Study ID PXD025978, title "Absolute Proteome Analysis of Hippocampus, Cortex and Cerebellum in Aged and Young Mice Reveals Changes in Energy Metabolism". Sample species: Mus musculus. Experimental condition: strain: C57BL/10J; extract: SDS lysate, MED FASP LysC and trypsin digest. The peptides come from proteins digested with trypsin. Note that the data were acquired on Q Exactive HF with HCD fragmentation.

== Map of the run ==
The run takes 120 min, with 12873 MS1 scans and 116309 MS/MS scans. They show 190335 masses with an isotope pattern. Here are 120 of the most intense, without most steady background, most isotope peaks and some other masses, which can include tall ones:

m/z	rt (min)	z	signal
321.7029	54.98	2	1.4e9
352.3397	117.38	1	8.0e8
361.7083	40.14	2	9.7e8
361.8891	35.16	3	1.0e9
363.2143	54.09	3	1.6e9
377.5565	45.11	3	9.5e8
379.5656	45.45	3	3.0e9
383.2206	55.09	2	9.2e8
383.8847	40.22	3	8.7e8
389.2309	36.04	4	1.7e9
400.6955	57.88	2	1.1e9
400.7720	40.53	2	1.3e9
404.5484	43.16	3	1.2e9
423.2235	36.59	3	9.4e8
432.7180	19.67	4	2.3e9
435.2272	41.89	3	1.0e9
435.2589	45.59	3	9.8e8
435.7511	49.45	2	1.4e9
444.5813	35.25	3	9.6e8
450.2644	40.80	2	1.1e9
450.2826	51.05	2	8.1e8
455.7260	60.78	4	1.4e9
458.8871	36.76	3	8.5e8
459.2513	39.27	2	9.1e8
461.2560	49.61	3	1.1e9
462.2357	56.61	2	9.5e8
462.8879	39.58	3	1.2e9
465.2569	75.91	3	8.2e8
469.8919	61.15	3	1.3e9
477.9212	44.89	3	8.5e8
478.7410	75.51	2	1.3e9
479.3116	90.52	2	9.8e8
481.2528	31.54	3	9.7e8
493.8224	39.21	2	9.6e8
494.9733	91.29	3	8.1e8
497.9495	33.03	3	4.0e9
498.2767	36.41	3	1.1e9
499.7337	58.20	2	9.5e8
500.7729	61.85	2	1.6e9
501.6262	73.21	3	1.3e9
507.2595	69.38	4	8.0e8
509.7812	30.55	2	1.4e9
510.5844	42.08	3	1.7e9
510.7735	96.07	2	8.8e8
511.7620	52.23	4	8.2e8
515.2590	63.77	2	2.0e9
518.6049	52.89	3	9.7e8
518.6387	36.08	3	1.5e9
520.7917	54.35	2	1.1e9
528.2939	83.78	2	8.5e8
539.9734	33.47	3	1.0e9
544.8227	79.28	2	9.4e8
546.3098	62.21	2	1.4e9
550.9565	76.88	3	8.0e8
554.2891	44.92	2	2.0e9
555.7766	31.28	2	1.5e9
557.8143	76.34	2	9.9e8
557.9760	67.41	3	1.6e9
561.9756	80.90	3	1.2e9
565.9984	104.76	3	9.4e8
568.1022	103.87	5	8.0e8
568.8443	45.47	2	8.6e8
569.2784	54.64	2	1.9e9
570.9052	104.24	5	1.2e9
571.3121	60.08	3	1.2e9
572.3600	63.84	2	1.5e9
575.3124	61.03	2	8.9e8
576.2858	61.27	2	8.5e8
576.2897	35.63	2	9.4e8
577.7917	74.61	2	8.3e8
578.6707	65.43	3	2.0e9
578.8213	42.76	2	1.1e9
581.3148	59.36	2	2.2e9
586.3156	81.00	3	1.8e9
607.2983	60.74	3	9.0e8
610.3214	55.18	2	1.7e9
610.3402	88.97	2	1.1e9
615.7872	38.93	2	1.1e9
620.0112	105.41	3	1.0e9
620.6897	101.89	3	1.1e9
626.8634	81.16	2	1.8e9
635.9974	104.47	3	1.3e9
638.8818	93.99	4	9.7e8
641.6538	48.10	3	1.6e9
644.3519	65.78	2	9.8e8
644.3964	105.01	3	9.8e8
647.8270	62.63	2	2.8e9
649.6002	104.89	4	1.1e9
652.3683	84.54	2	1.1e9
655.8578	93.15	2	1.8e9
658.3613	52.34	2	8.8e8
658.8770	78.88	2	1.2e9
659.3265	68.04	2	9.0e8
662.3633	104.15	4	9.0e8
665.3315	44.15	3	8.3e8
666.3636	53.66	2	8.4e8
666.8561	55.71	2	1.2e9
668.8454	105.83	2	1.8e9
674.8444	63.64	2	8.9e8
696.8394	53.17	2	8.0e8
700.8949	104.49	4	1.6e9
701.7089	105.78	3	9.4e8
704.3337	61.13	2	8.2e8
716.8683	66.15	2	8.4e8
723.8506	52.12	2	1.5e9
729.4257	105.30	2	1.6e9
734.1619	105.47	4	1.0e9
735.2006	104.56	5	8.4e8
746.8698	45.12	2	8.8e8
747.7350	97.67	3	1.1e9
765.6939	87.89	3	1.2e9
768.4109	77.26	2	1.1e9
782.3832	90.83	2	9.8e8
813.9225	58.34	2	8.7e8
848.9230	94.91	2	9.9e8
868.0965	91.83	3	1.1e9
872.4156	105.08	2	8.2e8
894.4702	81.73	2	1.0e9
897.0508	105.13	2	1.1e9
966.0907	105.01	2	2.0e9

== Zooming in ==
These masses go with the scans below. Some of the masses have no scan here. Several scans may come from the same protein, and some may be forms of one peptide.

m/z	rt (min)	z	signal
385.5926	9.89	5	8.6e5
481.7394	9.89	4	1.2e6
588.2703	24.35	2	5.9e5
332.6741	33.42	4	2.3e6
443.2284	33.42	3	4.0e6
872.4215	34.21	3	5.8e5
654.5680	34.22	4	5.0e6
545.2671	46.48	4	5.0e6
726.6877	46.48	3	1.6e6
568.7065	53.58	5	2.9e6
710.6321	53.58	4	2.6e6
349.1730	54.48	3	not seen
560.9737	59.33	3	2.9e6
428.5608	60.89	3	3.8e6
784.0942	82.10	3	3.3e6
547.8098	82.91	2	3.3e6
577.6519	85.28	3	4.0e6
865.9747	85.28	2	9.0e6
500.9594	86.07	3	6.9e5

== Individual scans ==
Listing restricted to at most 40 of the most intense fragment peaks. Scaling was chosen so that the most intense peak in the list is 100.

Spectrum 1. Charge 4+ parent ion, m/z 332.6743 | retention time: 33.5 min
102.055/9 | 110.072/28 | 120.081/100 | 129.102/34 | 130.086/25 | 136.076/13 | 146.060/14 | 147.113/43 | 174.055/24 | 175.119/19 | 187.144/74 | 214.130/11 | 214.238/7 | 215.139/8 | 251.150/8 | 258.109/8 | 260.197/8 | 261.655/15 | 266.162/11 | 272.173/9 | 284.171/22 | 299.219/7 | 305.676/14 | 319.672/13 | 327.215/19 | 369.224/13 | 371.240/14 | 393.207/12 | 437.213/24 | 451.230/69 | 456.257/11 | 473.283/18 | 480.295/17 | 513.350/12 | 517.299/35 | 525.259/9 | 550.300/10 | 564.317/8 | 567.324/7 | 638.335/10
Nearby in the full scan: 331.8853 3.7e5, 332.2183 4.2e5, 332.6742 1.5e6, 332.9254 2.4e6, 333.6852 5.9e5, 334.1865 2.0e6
Peptide matches:
  SRSHGIFPDPSK: good, 90%
Identified fragments: Imm-F = 120.081 | y1 = 147.113 | y1-H2O = 129.102 | Imm-H = 110.072 | y1-NH3 = 130.086 | b6(2+) = 319.672 | b7(2+) = 393.207 | b6 = 638.335 | b5 = 525.259

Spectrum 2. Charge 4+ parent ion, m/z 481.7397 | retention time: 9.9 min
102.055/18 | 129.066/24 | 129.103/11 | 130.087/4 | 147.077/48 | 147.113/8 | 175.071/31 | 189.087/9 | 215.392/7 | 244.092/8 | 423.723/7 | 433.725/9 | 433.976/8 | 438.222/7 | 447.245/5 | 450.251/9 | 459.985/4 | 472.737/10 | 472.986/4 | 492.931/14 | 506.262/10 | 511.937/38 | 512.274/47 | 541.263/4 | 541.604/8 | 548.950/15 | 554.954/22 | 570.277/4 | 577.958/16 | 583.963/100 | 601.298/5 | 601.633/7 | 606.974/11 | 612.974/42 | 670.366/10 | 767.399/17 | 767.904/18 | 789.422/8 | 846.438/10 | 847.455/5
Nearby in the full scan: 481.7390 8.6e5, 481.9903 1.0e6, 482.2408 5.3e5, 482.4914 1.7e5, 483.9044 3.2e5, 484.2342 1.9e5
Peptide matches:
  SSSEGHLRSHGPSRSQSK: firm, 99%
Identified fragments: y16(3+) = 583.963 | a2 = 147.077 | y14(3+) M+1 = 512.274 | y17(3+) = 612.974 | y14(3+) = 511.937 | b2 = 175.071 | y15(3+) = 554.954 | y14(2+) M+1 = 767.904 | Imm-E = 102.055 | y14(2+) = 767.399 | y13(3+) = 492.931 | y1-H2O = 129.103 | y12(2+) = 670.366 | y8 = 846.438 | y7 = 789.422 | y1 = 147.113 | b3-H2O = 244.092 | y8(2+) = 423.723 | y16(4+) = 438.222 | y12(3+) = 447.245 | y1-NH3 = 130.087 | y17(4+) = 459.985

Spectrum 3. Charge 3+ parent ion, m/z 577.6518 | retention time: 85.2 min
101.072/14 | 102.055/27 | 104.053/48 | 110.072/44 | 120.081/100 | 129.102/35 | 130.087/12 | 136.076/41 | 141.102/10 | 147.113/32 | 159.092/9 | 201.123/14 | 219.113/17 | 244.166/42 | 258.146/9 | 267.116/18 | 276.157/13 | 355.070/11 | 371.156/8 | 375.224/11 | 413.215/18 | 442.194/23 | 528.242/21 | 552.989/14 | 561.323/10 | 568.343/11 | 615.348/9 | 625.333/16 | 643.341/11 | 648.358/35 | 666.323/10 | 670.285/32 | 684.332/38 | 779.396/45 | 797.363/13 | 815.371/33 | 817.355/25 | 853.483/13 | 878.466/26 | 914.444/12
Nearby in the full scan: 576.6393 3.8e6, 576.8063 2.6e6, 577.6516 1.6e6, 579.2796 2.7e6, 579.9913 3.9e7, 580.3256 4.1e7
Peptide matches:
  VSLQQSPLVMSSVVEK: firm, 99%
Identified fragments: Imm-M = 104.053 | y7 = 779.396 | y1-H2O = 129.102 | y6 = 648.358 | y1 = 147.113 | Imm-E = 102.055 | y8 = 878.466 | b6-H2O = 625.333 | Imm-Q = 101.072 | y2 = 276.157 | b8 = 853.483 | y1-NH3 = 130.087 | b6 = 643.341 | y3 = 375.224 | y5 = 561.323 | a6 = 615.348 | y2-H2O = 258.146

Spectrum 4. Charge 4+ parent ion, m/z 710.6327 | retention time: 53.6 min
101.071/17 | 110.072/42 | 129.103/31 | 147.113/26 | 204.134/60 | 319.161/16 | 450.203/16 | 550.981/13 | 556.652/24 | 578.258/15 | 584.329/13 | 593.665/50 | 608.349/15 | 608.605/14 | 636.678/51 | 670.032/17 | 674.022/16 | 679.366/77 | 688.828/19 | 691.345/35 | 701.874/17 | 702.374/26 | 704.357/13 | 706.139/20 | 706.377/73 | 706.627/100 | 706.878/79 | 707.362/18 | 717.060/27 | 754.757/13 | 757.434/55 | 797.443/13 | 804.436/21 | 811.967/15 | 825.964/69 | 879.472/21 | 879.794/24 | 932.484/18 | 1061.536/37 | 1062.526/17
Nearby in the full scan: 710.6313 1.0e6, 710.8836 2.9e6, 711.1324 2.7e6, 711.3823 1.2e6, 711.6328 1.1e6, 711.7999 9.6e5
Peptide matches:
  LPERLVHSRPLSQHQEQILQMN(deam)GK: good, 90%
Identified fragments: parent-NH3(4+) M+1 = 706.627 | parent-NH3(4+) M+2 = 706.878 | b17(3+) = 679.366 | parent-NH3(4+) = 706.377 | b14(2+) = 825.964 | y2 = 204.134 | b13(2+) = 757.434 | b16(3+) = 636.678 | b15(3+) = 593.665 | Imm-H = 110.072 | y9 = 1061.536 | y6 = 691.345 | y1-H2O = 129.103 | b18(3+) = 717.060 | y1 = 147.113 | b22(3+) = 879.472 | y7 = 804.436 | y8 = 932.484 | Imm-Q = 101.071 | y3 = 319.161 | y4 = 450.203 | y5 = 578.258 | b20(3+) = 797.443 | b19(3+) = 754.757 | b14(3+) = 550.981

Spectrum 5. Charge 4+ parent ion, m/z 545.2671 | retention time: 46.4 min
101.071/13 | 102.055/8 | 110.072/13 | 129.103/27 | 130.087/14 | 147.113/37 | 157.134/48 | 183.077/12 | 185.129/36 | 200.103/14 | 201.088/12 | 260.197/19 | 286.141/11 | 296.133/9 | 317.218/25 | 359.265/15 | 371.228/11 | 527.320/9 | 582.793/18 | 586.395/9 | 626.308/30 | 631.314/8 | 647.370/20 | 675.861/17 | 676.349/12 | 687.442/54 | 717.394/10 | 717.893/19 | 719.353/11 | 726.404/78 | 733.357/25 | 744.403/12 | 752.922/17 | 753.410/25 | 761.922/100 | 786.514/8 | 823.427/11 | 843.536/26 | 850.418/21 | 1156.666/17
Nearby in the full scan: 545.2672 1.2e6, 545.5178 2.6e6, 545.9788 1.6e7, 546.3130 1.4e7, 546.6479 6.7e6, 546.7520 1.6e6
Peptide matches:
  AQEAEALDVSFGHSSSSARTK: good, 90%
Identified fragments: y1 = 147.113 | y12(2+) = 626.308 | y1-H2O = 129.103 | y14(2+) = 733.357 | y11(2+) = 582.793 | y1-NH3 = 130.087 | b2 = 200.103 | Imm-H = 110.072 | Imm-Q = 101.071 | b2-NH3 = 183.077 | y8 = 823.427 | Imm-E = 102.055

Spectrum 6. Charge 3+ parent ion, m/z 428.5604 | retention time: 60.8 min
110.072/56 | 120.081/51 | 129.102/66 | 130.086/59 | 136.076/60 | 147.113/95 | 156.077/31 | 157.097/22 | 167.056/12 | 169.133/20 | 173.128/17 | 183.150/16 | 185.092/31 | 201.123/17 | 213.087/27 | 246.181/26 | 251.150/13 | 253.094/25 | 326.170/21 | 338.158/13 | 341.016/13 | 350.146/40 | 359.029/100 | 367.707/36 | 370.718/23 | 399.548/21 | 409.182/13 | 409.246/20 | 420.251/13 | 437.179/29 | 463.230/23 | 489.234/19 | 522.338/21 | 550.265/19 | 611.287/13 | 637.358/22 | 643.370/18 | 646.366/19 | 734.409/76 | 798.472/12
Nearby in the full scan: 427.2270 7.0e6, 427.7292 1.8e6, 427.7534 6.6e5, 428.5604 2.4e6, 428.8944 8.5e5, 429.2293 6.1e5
Peptide matches:
  SPDHLPDLYVK: firm, 99%
Identified fragments: y1 = 147.113 | y6 = 734.409 | y1-H2O = 129.102 | Imm-Y = 136.076 | y1-NH3 = 130.086 | Imm-H = 110.072 | internal PDH = 350.146 | y6(2+) = 367.707 | b2 = 185.092 | b4 = 437.179 | internal PD = 213.087 | y2 = 246.181 | internal DH = 253.094 | internal PDHL = 463.230 | y5 = 637.358 | a2 = 157.097 | internal LPD = 326.170 | y10(3+) = 399.548 | y3 = 409.246 | internal PDLY = 489.234 | b5 = 550.265 | internal HL = 251.150 | a4 = 409.182

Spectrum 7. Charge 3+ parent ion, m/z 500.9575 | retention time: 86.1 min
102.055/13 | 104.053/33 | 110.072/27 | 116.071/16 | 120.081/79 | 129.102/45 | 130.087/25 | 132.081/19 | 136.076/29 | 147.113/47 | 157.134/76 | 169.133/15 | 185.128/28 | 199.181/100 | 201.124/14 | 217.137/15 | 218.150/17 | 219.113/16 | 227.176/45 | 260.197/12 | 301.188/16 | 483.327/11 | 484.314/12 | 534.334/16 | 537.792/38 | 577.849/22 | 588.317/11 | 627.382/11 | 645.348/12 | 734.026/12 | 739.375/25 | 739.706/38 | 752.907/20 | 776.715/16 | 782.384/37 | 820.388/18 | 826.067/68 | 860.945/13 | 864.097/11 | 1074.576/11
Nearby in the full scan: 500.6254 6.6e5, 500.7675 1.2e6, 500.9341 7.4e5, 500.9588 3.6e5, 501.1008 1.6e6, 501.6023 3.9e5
Peptide matches:
  ILVTPWDYRIPK: good, 90%
Identified fragments: a2 = 199.181 | y1 = 147.113 | b2 = 227.176 | y1-H2O = 129.102 | y8(2+) = 537.792 | Imm-Y = 136.076 | y1-NH3 = 130.087 | y8 = 1074.576 | y9(2+) = 588.317

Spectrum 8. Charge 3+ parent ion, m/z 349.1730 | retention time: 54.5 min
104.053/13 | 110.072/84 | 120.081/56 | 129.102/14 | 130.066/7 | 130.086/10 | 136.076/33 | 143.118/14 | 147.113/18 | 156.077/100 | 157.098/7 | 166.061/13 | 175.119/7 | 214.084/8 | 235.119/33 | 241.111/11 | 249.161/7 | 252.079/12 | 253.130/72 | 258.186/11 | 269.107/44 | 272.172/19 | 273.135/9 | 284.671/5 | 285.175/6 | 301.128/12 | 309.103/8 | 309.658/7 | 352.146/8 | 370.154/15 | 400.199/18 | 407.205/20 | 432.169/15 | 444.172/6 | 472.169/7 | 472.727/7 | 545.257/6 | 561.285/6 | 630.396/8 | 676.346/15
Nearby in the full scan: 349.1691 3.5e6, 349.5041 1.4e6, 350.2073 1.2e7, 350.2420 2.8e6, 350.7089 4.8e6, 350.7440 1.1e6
Peptide matches:
  TMHYIFPH: good, 90%
Identified fragments: y1 = 156.077 | Imm-H = 110.072 | y2 = 253.130 | Imm-F = 120.081 | internal MH = 269.107 | Imm-Y = 136.076 | y2-H2O = 235.119 | y6(2+) = 407.205 | y3 = 400.199 | y5 = 676.346 | internal MHY = 432.169 | b3 = 370.154 | Imm-M = 104.053 | internal HY = 301.128 | internal MH-CO = 241.111 | internal HY-CO = 273.135 | b3-H2O = 352.146 | y7(2+) = 472.727 | internal MHYI = 545.257 | internal HYIF = 561.285

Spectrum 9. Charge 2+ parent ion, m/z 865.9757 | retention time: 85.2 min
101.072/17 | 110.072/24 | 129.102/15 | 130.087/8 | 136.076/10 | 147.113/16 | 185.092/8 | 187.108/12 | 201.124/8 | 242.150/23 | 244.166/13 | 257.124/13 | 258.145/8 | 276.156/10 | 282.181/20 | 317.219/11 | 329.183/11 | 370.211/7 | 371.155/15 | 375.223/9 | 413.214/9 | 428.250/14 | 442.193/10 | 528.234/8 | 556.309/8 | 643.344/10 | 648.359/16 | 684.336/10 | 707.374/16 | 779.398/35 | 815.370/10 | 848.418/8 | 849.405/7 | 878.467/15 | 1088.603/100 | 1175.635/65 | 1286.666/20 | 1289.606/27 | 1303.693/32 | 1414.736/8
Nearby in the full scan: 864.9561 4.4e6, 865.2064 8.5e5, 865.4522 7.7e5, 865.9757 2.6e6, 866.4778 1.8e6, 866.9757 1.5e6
The same neutral mass as scan 3, in a different charge state and at about the same time. The peaks in common include scan 3's b6, y1, y2, y3, y6, y7 and y8.
Peptide matches:
  VSLQQSPLVMSSVVEK: firm, 99%
Identified fragments: y10 = 1088.603 | y11 = 1175.635 | y7 = 779.398 | y12 = 1303.693 | internal LQ = 242.150 | b3-H2O = 282.181 | y12-NH3 = 1286.666 | Imm-Q = 101.072 | y6 = 648.359 | y1 = 147.113 | y13-H2O(2+) = 707.374 | y1-H2O = 129.102 | y8 = 878.467 | b4 = 428.250 | internal QQ = 257.124 | b2 = 187.108 | internal SLQ = 329.183 | y2 = 276.156 | b6 = 643.344 | y3 = 375.223 | y13-NH3 = 1414.736 | internal SL = 201.124 | b5 = 556.309 | y1-NH3 = 130.087 | internal SP = 185.092 | y2-H2O = 258.145 | internal LQQ = 370.211

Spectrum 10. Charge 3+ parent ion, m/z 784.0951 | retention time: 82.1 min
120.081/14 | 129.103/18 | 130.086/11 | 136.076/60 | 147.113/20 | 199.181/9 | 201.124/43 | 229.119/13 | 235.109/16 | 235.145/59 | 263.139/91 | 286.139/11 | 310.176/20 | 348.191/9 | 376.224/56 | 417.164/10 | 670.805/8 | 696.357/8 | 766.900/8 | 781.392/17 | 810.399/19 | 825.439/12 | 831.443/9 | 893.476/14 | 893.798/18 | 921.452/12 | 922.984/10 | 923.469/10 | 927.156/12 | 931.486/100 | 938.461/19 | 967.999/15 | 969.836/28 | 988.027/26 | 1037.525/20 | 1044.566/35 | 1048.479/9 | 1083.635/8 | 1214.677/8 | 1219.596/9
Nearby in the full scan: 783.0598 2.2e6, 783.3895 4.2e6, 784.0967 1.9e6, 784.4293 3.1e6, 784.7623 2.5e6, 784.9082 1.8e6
Peptide matches:
  VYLLPGRGQVMVVQNASVEYK: firm, 99%
Identified fragments: y17(2+) = 931.486 | b2 = 263.139 | Imm-Y = 136.076 | a2 = 235.145 | b3 = 376.224 | internal VE-CO = 201.124 | y19(2+) = 1044.566 | y18(2+) = 988.027 | y1 = 147.113 | y2 = 310.176 | y9 = 1037.525 | y7 = 810.399 | y8 = 938.461 | y1-H2O = 129.103 | internal VE = 229.119 | y1-NH3 = 130.086 | y6 = 696.357 | b11 = 1214.677 | b10 = 1083.635

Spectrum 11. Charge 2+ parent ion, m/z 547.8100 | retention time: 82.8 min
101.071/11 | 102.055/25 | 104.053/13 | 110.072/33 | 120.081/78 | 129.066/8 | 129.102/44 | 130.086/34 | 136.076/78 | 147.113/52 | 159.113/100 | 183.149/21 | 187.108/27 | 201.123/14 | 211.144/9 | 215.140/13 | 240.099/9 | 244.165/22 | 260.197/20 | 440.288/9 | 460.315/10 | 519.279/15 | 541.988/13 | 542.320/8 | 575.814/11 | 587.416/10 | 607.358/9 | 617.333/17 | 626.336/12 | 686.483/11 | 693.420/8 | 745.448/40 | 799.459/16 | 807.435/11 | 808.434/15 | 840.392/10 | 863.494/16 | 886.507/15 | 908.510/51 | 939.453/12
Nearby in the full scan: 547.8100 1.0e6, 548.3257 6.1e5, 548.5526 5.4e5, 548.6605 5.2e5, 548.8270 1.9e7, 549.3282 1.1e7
Peptide matches:
  SVYGLDLSIK: firm, 99%
Identified fragments: a2 = 159.113 | Imm-Y = 136.076 | y1 = 147.113 | y8 = 908.510 | y1-H2O = 129.102 | y7 = 745.448 | y1-NH3 = 130.086 | b2 = 187.108 | y2 = 260.197 | internal LS = 201.123 | y4 = 460.315

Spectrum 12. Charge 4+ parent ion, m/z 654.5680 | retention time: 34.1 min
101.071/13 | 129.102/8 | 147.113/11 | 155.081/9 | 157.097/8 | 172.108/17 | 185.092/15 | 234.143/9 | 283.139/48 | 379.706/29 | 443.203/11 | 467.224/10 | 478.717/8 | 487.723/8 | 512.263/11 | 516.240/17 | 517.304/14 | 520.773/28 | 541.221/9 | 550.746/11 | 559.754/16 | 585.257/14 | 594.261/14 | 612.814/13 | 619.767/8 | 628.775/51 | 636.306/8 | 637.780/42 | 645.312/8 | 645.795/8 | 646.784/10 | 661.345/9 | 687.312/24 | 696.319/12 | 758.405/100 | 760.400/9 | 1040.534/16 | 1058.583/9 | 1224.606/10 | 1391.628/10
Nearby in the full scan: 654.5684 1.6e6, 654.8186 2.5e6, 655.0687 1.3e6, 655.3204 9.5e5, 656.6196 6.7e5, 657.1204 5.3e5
Peptide matches:
  GAHAHSGPTSAGSSSVPSPGQPGSPSVSK: good, 90%
Identified fragments: y8 = 758.405 | internal PGQ = 283.139 | b15-H2O(2+) = 637.780 | y8(2+) = 379.706 | y11(2+) = 520.773 | b16-H2O(2+) = 687.312 | b12(2+) = 516.240 | b13(2+) = 559.754 | y11 = 1040.534 | internal PS = 185.092 | y5 = 517.304 | b14-H2O(2+) = 594.261 | a2 = 101.071 | y13(2+) = 612.814 | b16(2+) = 696.319 | b13-H2O(2+) = 550.746 | y11-NH3(2+) = 512.263 | b10-H2O(2+) = 443.203 | y1 = 147.113 | internal PSPGQ = 467.224 | b15(2+) = 646.784 | b16 = 1391.628 | y13 = 1224.606 | y7 = 661.345 | internal GP = 155.081 | y2 = 234.143 | internal PS-CO = 157.097 | y1-H2O = 129.102 | b11-H2O(2+) = 478.717 | b11(2+) = 487.723

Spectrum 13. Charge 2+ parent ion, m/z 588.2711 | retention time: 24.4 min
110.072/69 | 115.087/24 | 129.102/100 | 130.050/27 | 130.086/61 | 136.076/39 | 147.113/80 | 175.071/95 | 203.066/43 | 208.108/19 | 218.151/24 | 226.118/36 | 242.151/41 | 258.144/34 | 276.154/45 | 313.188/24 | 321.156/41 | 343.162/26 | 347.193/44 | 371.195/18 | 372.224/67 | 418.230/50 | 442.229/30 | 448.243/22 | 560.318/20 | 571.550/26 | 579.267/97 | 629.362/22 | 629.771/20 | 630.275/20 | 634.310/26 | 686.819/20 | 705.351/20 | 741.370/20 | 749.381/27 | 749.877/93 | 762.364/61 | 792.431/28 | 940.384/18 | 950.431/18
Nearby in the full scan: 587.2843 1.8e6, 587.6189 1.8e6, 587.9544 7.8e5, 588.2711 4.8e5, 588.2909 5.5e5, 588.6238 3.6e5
Peptide matches:
  QPGMGAADTEAK: firm, 99%
Identified fragments: y1-H2O = 129.102 | parent-H2O(2+) = 579.267 | y1 = 147.113 | y8 = 762.364 | y1-NH3 = 130.086 | y3 = 347.193 | b2 = 226.118 | y6 = 634.310 | y2 = 218.151 | y4 = 448.243 | y7 = 705.351 | b2-H2O = 208.108 | y10 = 950.431 | b10-H2O = 940.384

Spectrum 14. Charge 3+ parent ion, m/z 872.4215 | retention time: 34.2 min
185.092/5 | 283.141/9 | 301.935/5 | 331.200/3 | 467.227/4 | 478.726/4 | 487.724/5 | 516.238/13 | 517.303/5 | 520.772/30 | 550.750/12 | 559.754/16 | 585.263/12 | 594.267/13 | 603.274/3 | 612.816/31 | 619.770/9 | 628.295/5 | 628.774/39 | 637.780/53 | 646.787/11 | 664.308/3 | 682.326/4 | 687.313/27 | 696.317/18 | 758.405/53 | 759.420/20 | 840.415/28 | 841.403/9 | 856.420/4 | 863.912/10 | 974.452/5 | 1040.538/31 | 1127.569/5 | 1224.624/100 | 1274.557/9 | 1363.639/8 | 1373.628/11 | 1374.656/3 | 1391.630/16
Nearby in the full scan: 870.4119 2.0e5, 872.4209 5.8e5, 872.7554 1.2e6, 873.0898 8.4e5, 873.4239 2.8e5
Same neutral mass as scan 12, in a different charge state and at about the same time. The peaks in common include scan 12's b16, b16(2+), y5, y8, y11, y11(2+), y13 and y13(2+).
Peptide matches:
  GAHAHSGPTSAGSSSVPSPGQPGSPSVSK: good, 90%
Identified fragments: y13 = 1224.624 | y8 = 758.405 | b15-H2O(2+) = 637.780 | y13(2+) = 612.816 | y11 = 1040.538 | y11(2+) = 520.772 | b16-H2O(2+) = 687.313 | b16(2+) = 696.317 | b16 = 1391.630 | b13(2+) = 559.754 | b14-H2O(2+) = 594.267 | b12(2+) = 516.238 | b13-H2O(2+) = 550.750 | b16-H2O = 1373.628 | b15(2+) = 646.787 | b15-H2O = 1274.557 | internal PGQ = 283.141 | a16 = 1363.639 | internal PS = 185.092 | y12 = 1127.569 | b11 = 974.452 | y5 = 517.303 | b11(2+) = 487.724 | internal PSPGQ = 467.227 | b11-H2O(2+) = 478.726 | b14(2+) = 603.274

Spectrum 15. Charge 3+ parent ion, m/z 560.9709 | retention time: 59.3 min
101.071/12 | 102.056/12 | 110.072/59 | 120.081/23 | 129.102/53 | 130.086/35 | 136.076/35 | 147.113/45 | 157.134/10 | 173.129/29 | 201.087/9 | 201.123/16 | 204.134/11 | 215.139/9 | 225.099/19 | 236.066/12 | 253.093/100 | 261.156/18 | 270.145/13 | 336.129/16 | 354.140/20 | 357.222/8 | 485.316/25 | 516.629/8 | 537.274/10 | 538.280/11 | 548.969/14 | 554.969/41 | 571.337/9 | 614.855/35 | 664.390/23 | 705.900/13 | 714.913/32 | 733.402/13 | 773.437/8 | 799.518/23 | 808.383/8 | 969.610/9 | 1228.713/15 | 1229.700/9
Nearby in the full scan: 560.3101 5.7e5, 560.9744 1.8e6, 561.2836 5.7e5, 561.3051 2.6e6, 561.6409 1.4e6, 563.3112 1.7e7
Peptide matches:
  DHTVSGN(deam)GLGIRIVGGK: firm, 98%
Identified fragments: b2 = 253.093 | Imm-H = 110.072 | y1-H2O = 129.102 | y1 = 147.113 | parent-H2O(3+) = 554.969 | y1-NH3 = 130.086 | y13(2+) = 614.855 | y15(2+) = 714.913 | internal TV-CO = 173.129 | y10(2+) = 485.316 | y14(2+) = 664.390 | y8 = 799.518 | b3 = 354.140 | a2 = 225.099 | y3 = 261.156 | b3-H2O = 336.129 | internal TV = 201.123 | y13 = 1228.713 | y15-H2O(2+) = 705.900 | y2 = 204.134 | y12(2+) = 571.337 | y10 = 969.610

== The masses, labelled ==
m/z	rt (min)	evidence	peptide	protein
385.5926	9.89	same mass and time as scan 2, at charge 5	SSSEGHLRSHGPSRSQSK	Pclo
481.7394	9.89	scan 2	SSSEGHLRSHGPSRSQSK	Pclo
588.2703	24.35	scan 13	QPGMGAADTEAK	Pclo
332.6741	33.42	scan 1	SRSHGIFPDPSK	Pclo
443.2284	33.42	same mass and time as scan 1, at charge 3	SRSHGIFPDPSK	Pclo
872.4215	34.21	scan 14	GAHAHSGPTSAGSSSVPSPGQPGSPSVSK	Pclo
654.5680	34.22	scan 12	GAHAHSGPTSAGSSSVPSPGQPGSPSVSK	Pclo
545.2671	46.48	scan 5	AQEAEALDVSFGHSSSSARTK	Pclo
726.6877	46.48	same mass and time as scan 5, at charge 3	AQEAEALDVSFGHSSSSARTK	Pclo
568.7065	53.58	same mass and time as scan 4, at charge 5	LPERLVHSRPLSQHQEQILQMN(deam)GK	Pclo
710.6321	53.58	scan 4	LPERLVHSRPLSQHQEQILQMN(deam)GK	Pclo
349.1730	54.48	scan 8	TMHYIFPH	Pclo
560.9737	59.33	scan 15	DHTVSGN(deam)GLGIRIVGGK	Pclo
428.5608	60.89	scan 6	SPDHLPDLYVK	Pclo
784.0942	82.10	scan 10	VYLLPGRGQVMVVQNASVEYK	Pclo
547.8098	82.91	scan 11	SVYGLDLSIK	Pclo
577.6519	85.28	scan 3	VSLQQSPLVMSSVVEK	Pclo
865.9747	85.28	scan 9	VSLQQSPLVMSSVVEK	Pclo
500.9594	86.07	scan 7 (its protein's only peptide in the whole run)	ILVTPWDYRIPK	Dis3l (rests on one peptide)

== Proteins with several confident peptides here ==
- Scans 1, 2, 3, 4, 5, 6, 8, 9, 10, 11, 12, 13, 14 and 15: 12 peptides of Protein piccolo (Pclo, Q9QYX7). These scans cover residues 4225-4234, 4246-4266, 4391-4422, 4433-4449, 4559-4603, 4662-4682, 4782-4793, 4812-4829, 4919-4930 and 4968-4978 of its 5068 residues.